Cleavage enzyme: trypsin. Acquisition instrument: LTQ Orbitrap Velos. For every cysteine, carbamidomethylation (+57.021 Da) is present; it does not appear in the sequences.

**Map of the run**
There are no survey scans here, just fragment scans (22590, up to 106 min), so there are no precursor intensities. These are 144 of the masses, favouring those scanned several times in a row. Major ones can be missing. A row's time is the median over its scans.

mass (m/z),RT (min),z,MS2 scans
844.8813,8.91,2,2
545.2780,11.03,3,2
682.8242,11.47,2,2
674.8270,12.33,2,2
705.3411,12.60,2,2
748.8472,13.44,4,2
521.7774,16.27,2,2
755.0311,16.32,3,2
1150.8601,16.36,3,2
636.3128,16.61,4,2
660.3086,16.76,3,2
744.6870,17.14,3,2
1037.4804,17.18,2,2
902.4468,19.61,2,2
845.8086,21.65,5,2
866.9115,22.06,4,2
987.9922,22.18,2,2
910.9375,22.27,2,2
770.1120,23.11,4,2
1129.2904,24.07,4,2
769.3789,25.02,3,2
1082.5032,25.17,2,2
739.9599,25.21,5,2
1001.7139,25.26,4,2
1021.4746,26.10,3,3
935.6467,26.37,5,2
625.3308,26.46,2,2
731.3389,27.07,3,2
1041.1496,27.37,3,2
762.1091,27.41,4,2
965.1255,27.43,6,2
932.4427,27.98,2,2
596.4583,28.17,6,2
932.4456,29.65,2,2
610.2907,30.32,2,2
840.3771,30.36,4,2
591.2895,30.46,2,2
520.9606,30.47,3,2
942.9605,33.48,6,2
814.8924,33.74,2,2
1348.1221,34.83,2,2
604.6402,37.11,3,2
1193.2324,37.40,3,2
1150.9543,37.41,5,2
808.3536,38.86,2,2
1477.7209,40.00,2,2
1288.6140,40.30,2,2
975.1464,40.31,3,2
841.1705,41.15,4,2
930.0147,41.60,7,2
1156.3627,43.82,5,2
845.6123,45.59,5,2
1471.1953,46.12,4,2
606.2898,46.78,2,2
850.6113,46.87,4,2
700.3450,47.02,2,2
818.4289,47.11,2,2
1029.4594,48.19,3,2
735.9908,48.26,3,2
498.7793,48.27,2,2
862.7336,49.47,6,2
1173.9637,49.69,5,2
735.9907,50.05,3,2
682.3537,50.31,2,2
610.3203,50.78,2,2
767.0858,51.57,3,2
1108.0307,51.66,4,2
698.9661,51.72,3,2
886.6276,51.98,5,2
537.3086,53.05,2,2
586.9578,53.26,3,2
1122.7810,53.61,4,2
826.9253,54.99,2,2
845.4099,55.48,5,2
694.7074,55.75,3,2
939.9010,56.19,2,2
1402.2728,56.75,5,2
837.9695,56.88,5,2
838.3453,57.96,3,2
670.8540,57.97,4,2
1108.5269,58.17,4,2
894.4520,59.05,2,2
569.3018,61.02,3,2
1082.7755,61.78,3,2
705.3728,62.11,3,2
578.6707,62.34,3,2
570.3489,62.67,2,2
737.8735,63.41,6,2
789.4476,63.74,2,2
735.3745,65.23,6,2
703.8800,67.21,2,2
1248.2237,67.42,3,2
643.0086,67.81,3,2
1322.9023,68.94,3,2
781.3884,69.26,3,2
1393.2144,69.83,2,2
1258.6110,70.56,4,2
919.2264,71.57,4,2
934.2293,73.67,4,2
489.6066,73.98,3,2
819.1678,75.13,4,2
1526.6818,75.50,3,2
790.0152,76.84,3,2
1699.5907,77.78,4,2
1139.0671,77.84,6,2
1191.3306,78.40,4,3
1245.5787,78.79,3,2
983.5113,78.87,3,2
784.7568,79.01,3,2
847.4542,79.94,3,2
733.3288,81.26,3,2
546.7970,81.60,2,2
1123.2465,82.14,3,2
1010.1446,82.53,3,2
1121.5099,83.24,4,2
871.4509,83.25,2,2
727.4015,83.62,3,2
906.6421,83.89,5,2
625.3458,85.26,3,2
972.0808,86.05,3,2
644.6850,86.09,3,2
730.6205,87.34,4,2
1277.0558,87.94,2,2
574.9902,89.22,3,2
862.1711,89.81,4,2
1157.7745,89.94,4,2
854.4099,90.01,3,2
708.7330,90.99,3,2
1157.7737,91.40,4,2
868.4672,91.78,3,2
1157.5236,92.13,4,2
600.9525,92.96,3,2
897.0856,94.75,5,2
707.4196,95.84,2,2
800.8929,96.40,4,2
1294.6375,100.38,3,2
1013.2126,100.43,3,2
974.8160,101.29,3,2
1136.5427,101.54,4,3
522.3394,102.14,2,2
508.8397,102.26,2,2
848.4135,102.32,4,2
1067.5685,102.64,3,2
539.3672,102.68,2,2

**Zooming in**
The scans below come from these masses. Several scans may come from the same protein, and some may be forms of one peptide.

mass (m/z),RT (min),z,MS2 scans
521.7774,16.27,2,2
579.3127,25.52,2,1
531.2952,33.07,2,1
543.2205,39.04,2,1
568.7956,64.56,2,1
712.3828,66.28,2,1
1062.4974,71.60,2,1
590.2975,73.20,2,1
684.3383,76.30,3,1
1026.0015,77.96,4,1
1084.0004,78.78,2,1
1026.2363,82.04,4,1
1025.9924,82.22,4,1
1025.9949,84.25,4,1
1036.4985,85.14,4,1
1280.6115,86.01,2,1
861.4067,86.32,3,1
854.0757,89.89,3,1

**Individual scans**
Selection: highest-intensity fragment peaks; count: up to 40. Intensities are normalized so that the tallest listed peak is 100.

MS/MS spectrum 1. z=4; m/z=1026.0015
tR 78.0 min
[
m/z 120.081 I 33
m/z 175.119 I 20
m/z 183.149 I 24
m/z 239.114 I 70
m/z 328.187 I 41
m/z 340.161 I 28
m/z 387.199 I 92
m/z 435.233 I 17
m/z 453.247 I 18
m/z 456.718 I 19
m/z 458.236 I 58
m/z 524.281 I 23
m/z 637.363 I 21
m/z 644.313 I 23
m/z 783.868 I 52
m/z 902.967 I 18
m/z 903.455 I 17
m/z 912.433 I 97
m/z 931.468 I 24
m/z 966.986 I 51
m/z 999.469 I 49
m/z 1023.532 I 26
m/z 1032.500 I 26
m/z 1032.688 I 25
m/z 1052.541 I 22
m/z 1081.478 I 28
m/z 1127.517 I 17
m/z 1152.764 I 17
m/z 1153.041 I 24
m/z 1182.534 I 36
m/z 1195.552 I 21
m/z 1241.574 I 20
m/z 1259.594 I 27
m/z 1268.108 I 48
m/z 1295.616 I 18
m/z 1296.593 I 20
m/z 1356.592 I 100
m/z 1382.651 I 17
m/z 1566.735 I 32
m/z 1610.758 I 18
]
Explained peaks: 120.081: imm(F), 175.119: y1, 239.114: b2, 340.161: b3, 387.199: y3, 435.233: b4-H2O, 453.247: b4, 456.718: y8²⁺, 458.236: y4, 524.281: b5, 637.363: b6, 644.313: y5, 783.868: y14²⁺, 902.967: b16²⁺, 912.433: y8, 931.468: b17²⁺, 966.986: b18²⁺, 999.469: y9, 1023.532: b19²⁺, 1127.517: y10, 1241.574: y11, 1259.594: b24-NH3²⁺, 1268.108: b24²⁺, 1356.592: y12, 1566.735: y14
What it could be:
1) THTIAINNANTFQHQLGALGCSANPIN[Deamidated]NQSPGNWAPDR [likely]
2) THTIAINNANTFQHQLGALGCSANPINN[Deamidated]QSPGNWAPDR [long shot]
Same sequence; the site is what is uncertain.

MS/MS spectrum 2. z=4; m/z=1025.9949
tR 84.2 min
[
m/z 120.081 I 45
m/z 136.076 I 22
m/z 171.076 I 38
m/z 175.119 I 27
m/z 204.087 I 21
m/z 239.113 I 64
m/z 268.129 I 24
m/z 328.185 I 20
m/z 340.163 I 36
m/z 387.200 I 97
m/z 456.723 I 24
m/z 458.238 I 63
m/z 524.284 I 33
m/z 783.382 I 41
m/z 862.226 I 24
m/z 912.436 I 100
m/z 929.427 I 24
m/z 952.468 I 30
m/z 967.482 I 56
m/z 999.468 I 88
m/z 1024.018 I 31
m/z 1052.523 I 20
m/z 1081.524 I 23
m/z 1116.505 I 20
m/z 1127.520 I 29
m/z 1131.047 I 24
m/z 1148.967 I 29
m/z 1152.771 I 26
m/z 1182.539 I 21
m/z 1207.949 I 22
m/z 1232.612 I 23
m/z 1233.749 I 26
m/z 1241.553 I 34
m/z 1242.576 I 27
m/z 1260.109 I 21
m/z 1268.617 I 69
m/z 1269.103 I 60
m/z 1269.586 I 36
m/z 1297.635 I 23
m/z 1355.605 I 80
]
Explained peaks: 120.081: imm(F), 175.119: y1, 239.113: b2, 340.163: b3, 387.200: y3, 456.723: y8²⁺, 458.238: y4, 524.284: b5, 783.382: y14²⁺, 912.436: y8, 967.482: b18²⁺, 999.468: y9, 1024.018: b19²⁺, 1052.523: b20²⁺, 1127.520: y10, 1241.553: y11, 1260.109: b24-NH3²⁺, 1268.617: b24²⁺, 1269.103: y24²⁺, 1355.605: y12
What it could be:
1) THTIAIN[Deamidated]NANTFQHQLGALGCSANPINNQSPGNWAPDR [long shot]
2) THTIAINNAN[Deamidated]TFQHQLGALGCSANPINNQSPGNWAPDR [long shot]
3) THTIAINN[Deamidated]ANTFQHQLGALGCSANPINNQSPGNWAPDR [long shot]
4) THTIAINNANTFQ[Deamidated]HQLGALGCSANPINNQSPGNWAPDR [long shot]
Same sequence; the site is what is uncertain.

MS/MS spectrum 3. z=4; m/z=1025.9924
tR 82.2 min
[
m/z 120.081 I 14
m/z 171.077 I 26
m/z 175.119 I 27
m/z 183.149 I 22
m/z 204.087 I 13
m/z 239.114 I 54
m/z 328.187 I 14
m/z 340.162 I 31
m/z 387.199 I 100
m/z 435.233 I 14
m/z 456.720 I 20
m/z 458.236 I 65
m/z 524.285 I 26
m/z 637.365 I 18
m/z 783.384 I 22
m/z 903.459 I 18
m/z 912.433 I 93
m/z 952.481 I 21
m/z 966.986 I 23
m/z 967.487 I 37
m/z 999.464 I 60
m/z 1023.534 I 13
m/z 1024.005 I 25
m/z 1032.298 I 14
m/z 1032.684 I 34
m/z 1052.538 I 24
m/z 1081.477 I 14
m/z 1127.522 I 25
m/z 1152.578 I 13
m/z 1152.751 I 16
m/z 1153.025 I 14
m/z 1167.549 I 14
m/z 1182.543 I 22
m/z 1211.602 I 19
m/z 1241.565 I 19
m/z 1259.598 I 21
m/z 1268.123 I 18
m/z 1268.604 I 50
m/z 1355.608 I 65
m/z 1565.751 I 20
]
Explained peaks: 120.081: imm(F), 175.119: y1, 239.114: b2, 340.162: b3, 387.199: y3, 435.233: b4-H2O, 456.720: y8²⁺, 458.236: y4, 524.285: b5, 637.365: b6, 783.384: y14²⁺, 903.459: b16²⁺, 912.433: y8, 967.487: b18²⁺, 999.464: y9, 1052.538: b20²⁺, 1127.522: y10, 1152.578: b11, 1167.549: b22-NH3²⁺, 1241.565: y11, 1259.598: b24-H2O²⁺, 1268.604: b24²⁺, 1355.608: y12, 1565.751: y14
What it could be:
1) THTIAINNAN[Deamidated]TFQHQLGALGCSANPINNQSPGNWAPDR [long shot]
2) THTIAINN[Deamidated]ANTFQHQLGALGCSANPINNQSPGNWAPDR [long shot]
3) THTIAIN[Deamidated]NANTFQHQLGALGCSANPINNQSPGNWAPDR [long shot]
Same sequence; the site is what is uncertain.

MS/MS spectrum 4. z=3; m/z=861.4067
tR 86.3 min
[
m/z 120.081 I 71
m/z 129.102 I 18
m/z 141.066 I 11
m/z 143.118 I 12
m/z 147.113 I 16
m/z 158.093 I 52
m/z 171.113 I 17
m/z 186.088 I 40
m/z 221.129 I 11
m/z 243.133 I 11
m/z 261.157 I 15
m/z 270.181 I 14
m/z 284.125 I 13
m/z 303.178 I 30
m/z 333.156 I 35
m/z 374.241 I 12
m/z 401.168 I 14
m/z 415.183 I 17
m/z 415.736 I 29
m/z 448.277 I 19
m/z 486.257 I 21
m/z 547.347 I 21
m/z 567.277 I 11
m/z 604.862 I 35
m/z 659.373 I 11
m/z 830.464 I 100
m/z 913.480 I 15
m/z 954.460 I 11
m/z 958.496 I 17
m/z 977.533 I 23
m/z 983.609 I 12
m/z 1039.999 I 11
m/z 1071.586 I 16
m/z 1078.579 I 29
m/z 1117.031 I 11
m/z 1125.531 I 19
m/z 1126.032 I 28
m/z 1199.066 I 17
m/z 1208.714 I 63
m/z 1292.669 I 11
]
Explained peaks: 120.081: imm(F), 129.102: y1-H2O, 143.118: internal GL-CO, 147.113: y1, 158.093: a2, 171.113: internal GL, 186.088: b2, 284.125: internal PAD, 333.156: b3, 415.736: y8²⁺, 448.277: y4, 547.347: y5, 830.464: y8, 977.533: y9, 1078.579: y10, 1125.531: y22²⁺, 1126.032: y22²⁺ iso1, 1199.066: y23²⁺
What it could be:
1) NAFGDGLSQSAEGTFTFPADVTTVK, carrying a sodium ion in place of a proton (+21.982 Da) at an undetermined site [toss-up]

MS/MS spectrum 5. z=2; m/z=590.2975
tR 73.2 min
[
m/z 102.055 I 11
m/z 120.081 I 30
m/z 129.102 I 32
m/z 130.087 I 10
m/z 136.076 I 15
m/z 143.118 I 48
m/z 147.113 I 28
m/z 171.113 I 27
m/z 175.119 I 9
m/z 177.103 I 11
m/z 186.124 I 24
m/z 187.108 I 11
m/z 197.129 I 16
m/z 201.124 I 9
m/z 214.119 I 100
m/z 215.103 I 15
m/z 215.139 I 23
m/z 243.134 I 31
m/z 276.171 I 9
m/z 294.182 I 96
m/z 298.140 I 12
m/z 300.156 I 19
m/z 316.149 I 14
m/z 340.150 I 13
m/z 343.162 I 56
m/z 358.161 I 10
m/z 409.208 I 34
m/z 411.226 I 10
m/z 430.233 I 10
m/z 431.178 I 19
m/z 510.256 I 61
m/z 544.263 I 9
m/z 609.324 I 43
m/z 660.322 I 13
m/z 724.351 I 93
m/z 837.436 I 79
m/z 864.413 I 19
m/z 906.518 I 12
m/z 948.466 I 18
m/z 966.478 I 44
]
Explained peaks: 102.055: imm(E), 120.081: imm(F), 129.102: y1-H2O, 130.087: y1-NH3, 147.113: y1, 186.124: a2, 187.108: internal DV-CO, 201.124: internal VT, 214.119: b2, 215.103: internal DV, 215.139: internal LE-CO, 243.134: internal LE, 276.171: y2-H2O, 294.182: y2, 298.140: internal DVT-H2O, 316.149: internal DVT, 340.150: internal EID-H2O, 343.162: b3, 358.161: internal EID, 409.208: y3, 431.178: internal DVTD, 510.256: y4, 609.324: y5, 724.351: y6, 837.436: y7, 948.466: y8-H2O, 966.478: y8
What it could be:
1) [Carbamyl]-GLEIDVTDFK [very likely]

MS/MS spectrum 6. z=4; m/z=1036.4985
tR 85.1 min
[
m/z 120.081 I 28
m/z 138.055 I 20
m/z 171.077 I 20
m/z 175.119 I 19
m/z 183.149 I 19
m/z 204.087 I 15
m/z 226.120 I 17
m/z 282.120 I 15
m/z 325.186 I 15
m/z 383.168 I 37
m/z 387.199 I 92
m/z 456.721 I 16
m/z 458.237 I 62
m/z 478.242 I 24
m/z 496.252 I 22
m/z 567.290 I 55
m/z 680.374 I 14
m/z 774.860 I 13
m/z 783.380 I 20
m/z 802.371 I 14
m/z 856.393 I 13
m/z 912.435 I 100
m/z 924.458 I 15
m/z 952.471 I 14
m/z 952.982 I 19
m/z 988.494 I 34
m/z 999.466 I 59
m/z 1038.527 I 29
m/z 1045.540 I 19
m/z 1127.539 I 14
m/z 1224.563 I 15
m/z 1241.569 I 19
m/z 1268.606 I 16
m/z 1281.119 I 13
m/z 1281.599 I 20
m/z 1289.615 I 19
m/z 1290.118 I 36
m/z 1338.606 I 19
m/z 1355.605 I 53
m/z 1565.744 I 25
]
Explained peaks: 120.081: imm(F), 175.119: y1, 282.120: b2, 325.186: internal NPI, 383.168: b3, 387.199: y3, 456.721: y8²⁺, 458.237: y4, 478.242: b4-H2O, 496.252: b4, 567.290: b5, 680.374: b6, 774.860: y14-NH3²⁺, 783.380: y14²⁺, 912.435: y8, 924.458: b16²⁺, 952.982: b17²⁺, 988.494: b18²⁺, 999.466: y9, 1241.569: y11, 1289.615: b24²⁺, 1290.118: b24²⁺ iso1, 1355.605: y12, 1565.744: y14
What it could be:
1) [Carbamyl]-THTIAINNANTFQHQLGALGCSANPINNQSPGNWAPDR [long shot]

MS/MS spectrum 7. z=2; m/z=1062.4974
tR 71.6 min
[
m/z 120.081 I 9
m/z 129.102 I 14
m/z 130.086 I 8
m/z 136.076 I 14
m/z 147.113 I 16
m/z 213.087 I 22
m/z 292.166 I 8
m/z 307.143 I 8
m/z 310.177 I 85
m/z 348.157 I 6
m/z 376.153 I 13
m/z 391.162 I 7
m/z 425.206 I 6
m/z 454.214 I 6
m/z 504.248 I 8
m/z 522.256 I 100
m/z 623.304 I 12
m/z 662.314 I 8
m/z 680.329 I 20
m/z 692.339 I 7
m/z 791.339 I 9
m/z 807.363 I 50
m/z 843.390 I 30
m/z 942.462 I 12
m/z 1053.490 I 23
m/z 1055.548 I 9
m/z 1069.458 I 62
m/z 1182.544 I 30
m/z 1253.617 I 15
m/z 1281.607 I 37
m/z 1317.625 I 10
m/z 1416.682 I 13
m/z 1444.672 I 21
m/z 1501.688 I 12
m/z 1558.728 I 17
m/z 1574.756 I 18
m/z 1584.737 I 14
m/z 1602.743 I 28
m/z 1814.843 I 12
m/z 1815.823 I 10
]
Explained peaks: 120.081: imm(F), 129.102: y1-H2O, 130.086: y1-NH3, 136.076: imm(Y), 147.113: y1, 213.087: internal PD, 292.166: y2-H2O, 310.177: y2, 376.153: internal PDY, 425.206: y3, 504.248: y4-H2O, 522.256: y4, 623.304: y5, 662.314: y6-H2O, 680.329: y6, 692.339: b6, 807.363: b7, 843.390: y7, 942.462: y8, 1053.490: precursor-H2O²⁺, 1055.548: y9, 1069.458: b9, 1182.544: b10, 1253.617: a11, 1281.607: b11, 1317.625: y11, 1416.682: a12, 1444.672: b12, 1501.688: b13, 1574.756: a14, 1584.737: b14-H2O, 1602.743: b14, 1814.843: b16
What it could be:
1) GREYSVDFDIVYGTPDYK [near certain]

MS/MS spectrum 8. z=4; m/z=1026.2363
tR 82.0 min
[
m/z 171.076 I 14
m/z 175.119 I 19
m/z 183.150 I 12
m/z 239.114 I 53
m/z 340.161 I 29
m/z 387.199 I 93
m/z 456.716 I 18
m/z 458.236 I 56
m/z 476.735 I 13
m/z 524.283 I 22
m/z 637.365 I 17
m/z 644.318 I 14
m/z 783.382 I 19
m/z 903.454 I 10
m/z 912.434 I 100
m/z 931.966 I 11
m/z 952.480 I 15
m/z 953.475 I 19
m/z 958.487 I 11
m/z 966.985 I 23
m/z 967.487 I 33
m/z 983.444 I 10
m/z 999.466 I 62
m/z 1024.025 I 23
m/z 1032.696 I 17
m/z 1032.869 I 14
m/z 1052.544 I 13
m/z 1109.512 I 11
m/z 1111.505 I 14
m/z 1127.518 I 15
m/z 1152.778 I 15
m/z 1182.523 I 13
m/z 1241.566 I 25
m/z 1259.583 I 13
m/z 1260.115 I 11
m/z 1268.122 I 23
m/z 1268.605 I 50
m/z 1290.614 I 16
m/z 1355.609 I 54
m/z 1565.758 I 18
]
Explained peaks: 175.119: y1, 239.114: b2, 340.161: b3, 387.199: y3, 456.716: y8²⁺, 458.236: y4, 524.283: b5, 637.365: b6, 644.318: y5, 783.382: y14²⁺, 903.454: b16²⁺, 912.434: y8, 931.966: b17²⁺, 958.487: b18-H2O²⁺, 967.487: b18²⁺, 999.466: y9, 1024.025: b19²⁺, 1052.544: b20²⁺, 1109.512: y10-H2O, 1111.505: y21-NH3²⁺, 1127.518: y10, 1241.566: y11, 1259.583: b24-H2O²⁺, 1268.605: b24²⁺, 1355.609: y12, 1565.758: y14
What it could be:
1) THTIAINNANTFQHQ[Deamidated]LGALGCSANPINNQSPGNWAPDR isolated at M+1 [toss-up]
2) THTIAINNAN[Deamidated]TFQHQLGALGCSAN[Deamidated]PINNQSPGNWAPDR [long shot]
3) THTIAINN[Deamidated]ANTFQHQLGALGCSAN[Deamidated]PINNQSPGNWAPDR [long shot]
4) THTIAIN[Deamidated]NANTFQHQLGALGCSAN[Deamidated]PINNQSPGNWAPDR [long shot]

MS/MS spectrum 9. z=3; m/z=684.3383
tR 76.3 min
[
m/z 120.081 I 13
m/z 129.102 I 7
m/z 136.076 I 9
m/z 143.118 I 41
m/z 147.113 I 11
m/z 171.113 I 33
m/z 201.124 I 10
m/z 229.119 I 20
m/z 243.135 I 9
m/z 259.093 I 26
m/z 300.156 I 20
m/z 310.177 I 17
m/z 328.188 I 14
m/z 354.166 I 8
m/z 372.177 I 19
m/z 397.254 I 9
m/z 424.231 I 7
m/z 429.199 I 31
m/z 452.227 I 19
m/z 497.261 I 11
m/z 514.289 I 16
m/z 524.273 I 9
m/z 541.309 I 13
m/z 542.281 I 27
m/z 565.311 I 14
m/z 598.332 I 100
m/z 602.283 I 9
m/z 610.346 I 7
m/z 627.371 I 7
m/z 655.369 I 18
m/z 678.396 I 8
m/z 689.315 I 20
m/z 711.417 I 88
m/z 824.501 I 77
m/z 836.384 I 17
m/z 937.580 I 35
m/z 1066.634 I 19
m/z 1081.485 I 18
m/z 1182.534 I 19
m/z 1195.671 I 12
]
Explained peaks: 120.081: imm(F), 129.102: y1-H2O, 136.076: imm(Y), 147.113: y1, 201.124: a2, 229.119: b2, 310.177: y2, 328.188: b3, 602.283: y4, 689.315: y5, 836.384: y6, 1081.485: y9, 1182.534: y10
What it could be:
1) IDVLNNSLTGSTFSYEYK [near certain]
Looks chimeric with: GLEELLIGGSHLK, charge 2, m/z 683.39; its peaks: 171.113: b2, 300.156: b3, 397.254: y3, 429.199: b4, 541.309: y5, 542.281: b5, 598.332: y6, 655.369: b6, 711.417: y7, 824.501: y8, 937.580: y9, 1066.634: y10, 1195.671: y11

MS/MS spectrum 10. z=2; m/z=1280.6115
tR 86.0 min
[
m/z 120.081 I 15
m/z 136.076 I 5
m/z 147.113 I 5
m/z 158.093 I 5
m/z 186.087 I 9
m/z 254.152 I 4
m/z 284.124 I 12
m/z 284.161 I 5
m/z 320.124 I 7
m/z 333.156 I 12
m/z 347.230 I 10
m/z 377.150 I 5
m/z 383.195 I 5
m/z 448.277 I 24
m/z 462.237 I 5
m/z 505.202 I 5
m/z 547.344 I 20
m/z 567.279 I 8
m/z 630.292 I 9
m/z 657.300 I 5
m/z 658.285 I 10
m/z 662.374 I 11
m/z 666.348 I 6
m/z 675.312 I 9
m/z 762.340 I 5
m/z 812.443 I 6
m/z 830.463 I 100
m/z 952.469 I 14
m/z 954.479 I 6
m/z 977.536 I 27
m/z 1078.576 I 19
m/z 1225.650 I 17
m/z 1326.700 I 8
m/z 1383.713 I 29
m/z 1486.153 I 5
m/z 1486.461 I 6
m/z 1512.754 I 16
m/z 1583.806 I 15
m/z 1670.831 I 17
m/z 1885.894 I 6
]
Explained peaks: 120.081: imm(F), 147.113: y1, 158.093: a2, 186.087: b2, 284.124: internal PAD, 320.124: internal FGD, 333.156: b3, 347.230: y3, 383.195: internal PADV, 448.277: y4, 505.202: b5, 547.344: y5, 657.300: b7-H2O, 658.285: b7-NH3, 662.374: y6, 675.312: b7, 762.340: b8, 812.443: y8-H2O, 830.463: y8, 977.536: y9, 1078.576: y10, 1225.650: y11, 1326.700: y12, 1383.713: y13, 1512.754: y14, 1583.806: y15, 1670.831: y16, 1885.894: y18
What it could be:
1) NAFGDGLSQSAEGTFTFPADVTTVK [near certain]

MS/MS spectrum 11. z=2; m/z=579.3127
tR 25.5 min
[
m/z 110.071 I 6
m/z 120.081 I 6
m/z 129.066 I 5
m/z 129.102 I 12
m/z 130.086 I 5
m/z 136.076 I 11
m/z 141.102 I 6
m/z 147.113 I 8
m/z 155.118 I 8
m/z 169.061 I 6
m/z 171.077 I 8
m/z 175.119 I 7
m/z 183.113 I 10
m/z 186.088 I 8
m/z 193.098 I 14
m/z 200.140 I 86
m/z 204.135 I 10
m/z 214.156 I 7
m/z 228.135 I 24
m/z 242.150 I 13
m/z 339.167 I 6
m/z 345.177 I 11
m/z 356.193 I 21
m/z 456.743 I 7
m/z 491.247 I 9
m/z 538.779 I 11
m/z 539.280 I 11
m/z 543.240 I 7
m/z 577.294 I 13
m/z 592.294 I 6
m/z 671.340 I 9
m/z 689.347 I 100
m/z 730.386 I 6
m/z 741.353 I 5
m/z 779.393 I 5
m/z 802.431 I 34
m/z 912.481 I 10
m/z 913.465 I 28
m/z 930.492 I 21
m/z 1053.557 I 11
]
Explained peaks: 129.102: y1-H2O, 130.086: y1-NH3, 147.113: y1, 200.140: a2, 214.156: internal IQ-CO, 228.135: b2, 242.150: internal IQ, 339.167: b3-NH3, 345.177: y6²⁺, 356.193: b3, 456.743: y8-H2O²⁺, 491.247: y4, 543.240: internal PTNTE, 592.294: y5, 671.340: y6-H2O, 689.347: y6, 802.431: y7, 912.481: y8-H2O, 913.465: y8-NH3, 930.492: y8
What it could be:
1) NIQLPTNTEK [near certain]

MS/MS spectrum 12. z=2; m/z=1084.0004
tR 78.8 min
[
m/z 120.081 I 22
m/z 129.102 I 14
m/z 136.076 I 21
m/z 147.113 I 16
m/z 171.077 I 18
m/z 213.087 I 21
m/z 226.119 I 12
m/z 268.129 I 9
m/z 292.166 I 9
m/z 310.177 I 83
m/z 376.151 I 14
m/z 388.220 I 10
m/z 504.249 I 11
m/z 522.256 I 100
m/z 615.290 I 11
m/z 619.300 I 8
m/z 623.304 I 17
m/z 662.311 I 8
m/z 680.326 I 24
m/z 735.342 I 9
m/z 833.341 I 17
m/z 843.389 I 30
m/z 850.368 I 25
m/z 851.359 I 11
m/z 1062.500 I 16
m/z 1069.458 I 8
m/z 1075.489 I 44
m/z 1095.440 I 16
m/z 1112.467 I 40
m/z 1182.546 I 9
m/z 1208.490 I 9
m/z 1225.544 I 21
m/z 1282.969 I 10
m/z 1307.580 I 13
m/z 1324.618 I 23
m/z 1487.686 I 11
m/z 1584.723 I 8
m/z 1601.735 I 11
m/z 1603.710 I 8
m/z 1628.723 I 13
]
Relative to scan 7, the neutral mass is about 43.01 Da heavier. Recurring here: that scan's y1, y2, y4, y5, y6 and y7. Moved by the same mass: scan 7's b6 to 735.342, b7 to 850.368, b9 to 1112.467, b10 to 1225.544, b11 to 1324.618.
Explained peaks: 120.081: imm(F), 129.102: y1-H2O, 136.076: imm(Y), 147.113: y1, 213.087: internal PD, 292.166: y2-H2O, 310.177: y2, 376.151: internal PDY, 504.249: y4-H2O, 522.256: y4, 623.304: y5, 662.311: y6-H2O, 680.326: y6, 735.342: b6, 833.341: b7-NH3, 843.389: y7, 850.368: b7, 1075.489: precursor-NH3²⁺, 1095.440: b9-NH3, 1112.467: b9, 1225.544: b10, 1307.580: b11-NH3, 1324.618: b11, 1487.686: b12, 1601.735: y14-NH3, 1628.723: b14-NH3
What it could be:
1) [Carbamyl]-GREYSVDFDIVYGTPDYK [likely]

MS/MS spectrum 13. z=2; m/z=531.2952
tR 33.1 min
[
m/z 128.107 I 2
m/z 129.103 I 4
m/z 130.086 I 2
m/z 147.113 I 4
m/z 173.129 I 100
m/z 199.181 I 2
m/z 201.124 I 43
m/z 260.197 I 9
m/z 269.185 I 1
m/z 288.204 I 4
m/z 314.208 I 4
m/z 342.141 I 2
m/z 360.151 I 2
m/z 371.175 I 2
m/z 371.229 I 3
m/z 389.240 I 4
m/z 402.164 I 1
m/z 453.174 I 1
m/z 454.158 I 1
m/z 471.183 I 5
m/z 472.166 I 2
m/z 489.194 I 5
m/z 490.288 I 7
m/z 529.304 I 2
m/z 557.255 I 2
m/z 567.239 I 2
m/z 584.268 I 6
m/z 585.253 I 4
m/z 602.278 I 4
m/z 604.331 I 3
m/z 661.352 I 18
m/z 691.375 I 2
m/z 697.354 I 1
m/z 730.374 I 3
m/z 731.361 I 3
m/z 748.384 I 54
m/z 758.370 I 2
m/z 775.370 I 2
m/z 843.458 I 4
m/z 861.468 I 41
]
Explained peaks: 129.103: y1-H2O, 130.086: y1-NH3, 147.113: y1, 173.129: a2, 201.124: b2, 260.197: y2, 314.208: b3, 360.151: internal SGNT, 371.229: y3-H2O, 389.240: y3, 402.164: internal GNTE, 490.288: y4, 604.331: y5, 661.352: y6, 730.374: y7-H2O, 731.361: y7-NH3, 748.384: y7, 843.458: y8-H2O, 861.468: y8
What it could be:
1) SLLSGNTELK [near certain]

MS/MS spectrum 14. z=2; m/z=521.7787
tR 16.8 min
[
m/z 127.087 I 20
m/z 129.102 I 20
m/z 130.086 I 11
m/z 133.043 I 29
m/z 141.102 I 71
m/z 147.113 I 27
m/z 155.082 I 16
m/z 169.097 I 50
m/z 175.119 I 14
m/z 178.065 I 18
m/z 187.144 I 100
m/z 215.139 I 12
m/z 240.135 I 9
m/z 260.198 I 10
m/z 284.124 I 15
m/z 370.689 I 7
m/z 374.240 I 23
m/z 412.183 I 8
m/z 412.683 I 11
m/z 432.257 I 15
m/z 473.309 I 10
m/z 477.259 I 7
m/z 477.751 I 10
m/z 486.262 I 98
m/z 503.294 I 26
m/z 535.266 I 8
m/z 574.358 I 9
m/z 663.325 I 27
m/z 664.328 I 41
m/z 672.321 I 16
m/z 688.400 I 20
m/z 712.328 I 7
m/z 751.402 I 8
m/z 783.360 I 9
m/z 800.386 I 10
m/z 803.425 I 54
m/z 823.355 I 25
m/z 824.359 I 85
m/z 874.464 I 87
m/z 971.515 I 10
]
Explained peaks: 129.102: y1-H2O, 130.086: y1-NH3, 141.102: a2, 147.113: y1, 169.097: b2, 240.135: b3, 260.198: y2, 284.124: internal PAD, 374.240: y3, 473.309: y4, 477.259: y9-H2O²⁺, 477.751: y9-NH3²⁺, 486.262: y9²⁺, 574.358: y5, 688.400: y6, 783.360: b8, 803.425: y7, 874.464: y8, 971.515: y9
What it could be:
1) APADNTVNIK [near certain]

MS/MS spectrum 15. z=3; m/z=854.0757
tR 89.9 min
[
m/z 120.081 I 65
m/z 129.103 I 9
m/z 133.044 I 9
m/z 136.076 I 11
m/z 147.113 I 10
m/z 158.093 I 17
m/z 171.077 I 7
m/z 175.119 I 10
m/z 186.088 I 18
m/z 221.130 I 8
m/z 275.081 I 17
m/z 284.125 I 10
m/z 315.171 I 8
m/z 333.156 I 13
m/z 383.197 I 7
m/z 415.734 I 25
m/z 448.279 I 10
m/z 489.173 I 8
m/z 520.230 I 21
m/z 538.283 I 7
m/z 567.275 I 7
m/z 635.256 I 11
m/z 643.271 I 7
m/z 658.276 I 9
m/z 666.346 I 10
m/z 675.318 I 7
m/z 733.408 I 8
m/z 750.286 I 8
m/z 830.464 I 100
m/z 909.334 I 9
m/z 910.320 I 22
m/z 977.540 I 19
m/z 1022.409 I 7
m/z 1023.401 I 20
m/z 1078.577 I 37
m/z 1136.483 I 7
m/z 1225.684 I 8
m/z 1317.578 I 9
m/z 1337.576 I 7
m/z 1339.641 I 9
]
Same neutral mass as scan 10, in a different charge state, but 4 min later. Recurring here: scan 10's b2, b3, b7, y1, y4, y8, y9 and y10.
Explained peaks: 120.081: imm(F), 129.103: y1-H2O, 147.113: y1, 158.093: a2, 186.088: b2, 284.125: internal PAD, 333.156: b3, 415.734: y8²⁺, 448.279: y4, 658.276: b7-NH3, 675.318: b7, 733.408: y7, 830.464: y8, 977.540: y9, 1078.577: y10, 1317.578: b14-H2O
What it could be:
1) NAFGDGLSQSAEGTFTFPADVTTVK [very likely]

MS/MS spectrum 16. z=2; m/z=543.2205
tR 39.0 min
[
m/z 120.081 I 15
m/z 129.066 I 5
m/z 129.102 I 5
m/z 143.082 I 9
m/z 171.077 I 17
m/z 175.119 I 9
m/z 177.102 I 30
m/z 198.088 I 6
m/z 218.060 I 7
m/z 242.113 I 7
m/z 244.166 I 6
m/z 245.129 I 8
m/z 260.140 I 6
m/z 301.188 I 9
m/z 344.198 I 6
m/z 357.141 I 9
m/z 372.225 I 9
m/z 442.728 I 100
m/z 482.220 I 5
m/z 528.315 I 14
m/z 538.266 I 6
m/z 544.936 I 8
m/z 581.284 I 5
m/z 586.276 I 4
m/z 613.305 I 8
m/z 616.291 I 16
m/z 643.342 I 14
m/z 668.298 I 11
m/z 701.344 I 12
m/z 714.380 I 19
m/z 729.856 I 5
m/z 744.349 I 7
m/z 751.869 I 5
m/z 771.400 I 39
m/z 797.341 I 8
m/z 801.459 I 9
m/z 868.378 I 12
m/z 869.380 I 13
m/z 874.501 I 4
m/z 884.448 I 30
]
Explained peaks: 120.081: imm(F), 175.119: y1, 218.060: b2, 482.220: y3, 668.298: y4, 797.341: y5, 868.378: y6, 869.380: y6 iso1
What it could be:
1) GCAEWCFR [very likely]

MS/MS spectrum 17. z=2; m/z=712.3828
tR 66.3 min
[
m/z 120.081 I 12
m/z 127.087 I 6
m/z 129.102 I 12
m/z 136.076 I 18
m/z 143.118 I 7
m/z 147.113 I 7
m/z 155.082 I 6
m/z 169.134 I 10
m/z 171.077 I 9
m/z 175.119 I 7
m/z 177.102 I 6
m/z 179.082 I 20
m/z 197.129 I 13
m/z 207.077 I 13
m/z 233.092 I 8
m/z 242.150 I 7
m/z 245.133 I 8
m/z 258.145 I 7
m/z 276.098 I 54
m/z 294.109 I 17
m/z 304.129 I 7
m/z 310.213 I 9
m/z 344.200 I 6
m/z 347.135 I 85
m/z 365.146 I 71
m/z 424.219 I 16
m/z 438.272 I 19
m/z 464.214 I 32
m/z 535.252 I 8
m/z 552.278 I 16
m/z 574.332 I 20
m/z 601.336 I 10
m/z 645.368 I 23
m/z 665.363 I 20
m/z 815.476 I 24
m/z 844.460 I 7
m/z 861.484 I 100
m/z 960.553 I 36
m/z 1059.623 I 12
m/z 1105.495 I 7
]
Explained peaks: 129.102: y1-H2O, 136.076: imm(Y), 147.113: y1, 169.134: internal VP-CO, 179.082: a1, 197.129: internal VP, 207.077: b1, 242.150: internal IQ, 258.145: internal SAV, 276.098: b2-H2O, 294.109: b2, 310.213: internal PVI, 347.135: b3-H2O, 365.146: b3, 424.219: y3, 438.272: internal PVIQ, 464.214: b4, 535.252: y4-NH3, 552.278: y4, 601.336: internal PVIQY, 665.363: y5, 844.460: y7-NH3, 861.484: y7, 960.553: y8, 1059.623: y9
What it could be:
1) [Carbamyl]-YSAVVPVIQYNK [very likely]

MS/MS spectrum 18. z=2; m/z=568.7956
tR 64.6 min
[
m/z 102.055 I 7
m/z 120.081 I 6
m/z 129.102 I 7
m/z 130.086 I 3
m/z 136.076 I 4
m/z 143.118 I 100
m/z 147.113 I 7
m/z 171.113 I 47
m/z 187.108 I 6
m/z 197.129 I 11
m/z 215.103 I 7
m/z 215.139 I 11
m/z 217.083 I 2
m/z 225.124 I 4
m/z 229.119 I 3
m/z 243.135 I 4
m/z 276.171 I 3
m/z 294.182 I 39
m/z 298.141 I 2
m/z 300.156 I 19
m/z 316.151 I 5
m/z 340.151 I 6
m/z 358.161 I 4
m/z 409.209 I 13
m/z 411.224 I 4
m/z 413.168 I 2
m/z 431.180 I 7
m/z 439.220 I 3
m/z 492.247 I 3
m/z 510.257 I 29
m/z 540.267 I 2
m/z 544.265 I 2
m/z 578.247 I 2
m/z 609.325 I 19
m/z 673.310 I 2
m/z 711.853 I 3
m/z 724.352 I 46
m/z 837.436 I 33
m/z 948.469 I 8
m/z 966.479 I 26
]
Compared with scan 5, the neutral mass is about 43.00 Da lighter. Shared peaks include that scan's y1, y2, y3, y4, y5, y6, y7 and y8. Shifted by that mass: scan 5's b2 to 171.113, b3 to 300.156.
Explained peaks: 102.055: imm(E), 120.081: imm(F), 129.102: y1-H2O, 130.086: y1-NH3, 143.118: a2, 147.113: y1, 171.113: b2, 187.108: internal DV-CO, 215.103: internal DV, 215.139: internal LE-CO, 217.083: internal TD, 225.124: internal LE-H2O, 229.119: internal ID, 243.135: internal LE, 276.171: y2-H2O, 294.182: y2, 298.141: internal DVT-H2O, 300.156: b3, 316.151: internal DVT, 340.151: internal EID-H2O, 358.161: internal EID, 409.209: y3, 431.180: internal DVTD, 492.247: y4-H2O, 510.257: y4, 609.325: y5, 724.352: y6, 837.436: y7, 948.469: y8-H2O, 966.479: y8
What it could be:
1) GLEIDVTDFK [near certain]

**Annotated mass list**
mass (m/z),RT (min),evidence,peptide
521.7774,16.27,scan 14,APADNTVNIK
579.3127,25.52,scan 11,NIQLPTNTEK
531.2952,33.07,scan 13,SLLSGNTELK
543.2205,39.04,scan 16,GCAEWCFR
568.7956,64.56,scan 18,GLEIDVTDFK
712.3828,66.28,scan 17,[Carbamyl]-YSAVVPVIQYNK
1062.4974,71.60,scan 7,GREYSVDFDIVYGTPDYK
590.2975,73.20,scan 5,[Carbamyl]-GLEIDVTDFK
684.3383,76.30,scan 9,IDVLNNSLTGSTFSYEYK
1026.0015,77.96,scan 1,THTIAINNANTFQHQLGALGCSANPIN[Deamidated]NQSPGNWAPDR (site uncertain)
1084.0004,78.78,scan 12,[Carbamyl]-GREYSVDFDIVYGTPDYK (uncertain)
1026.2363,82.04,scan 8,THTIAINNANTFQHQ[Deamidated]LGALGCSANPINNQSPGNWAPDR isolated at M+1 (only a guess)
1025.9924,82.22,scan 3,THTIAINNAN[Deamidated]TFQHQLGALGCSANPINNQSPGNWAPDR (site uncertain)
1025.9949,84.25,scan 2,THTIAIN[Deamidated]NANTFQHQLGALGCSANPINNQSPGNWAPDR (only a guess)
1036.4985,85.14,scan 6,[Carbamyl]-THTIAINNANTFQHQLGALGCSANPINNQSPGNWAPDR (only a guess)
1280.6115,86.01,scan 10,NAFGDGLSQSAEGTFTFPADVTTVK
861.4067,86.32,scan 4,"NAFGDGLSQSAEGTFTFPADVTTVK plus a sodium ion in place of a proton (+21.982 Da), site not determined (only a guess)"
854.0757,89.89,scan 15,NAFGDGLSQSAEGTFTFPADVTTVK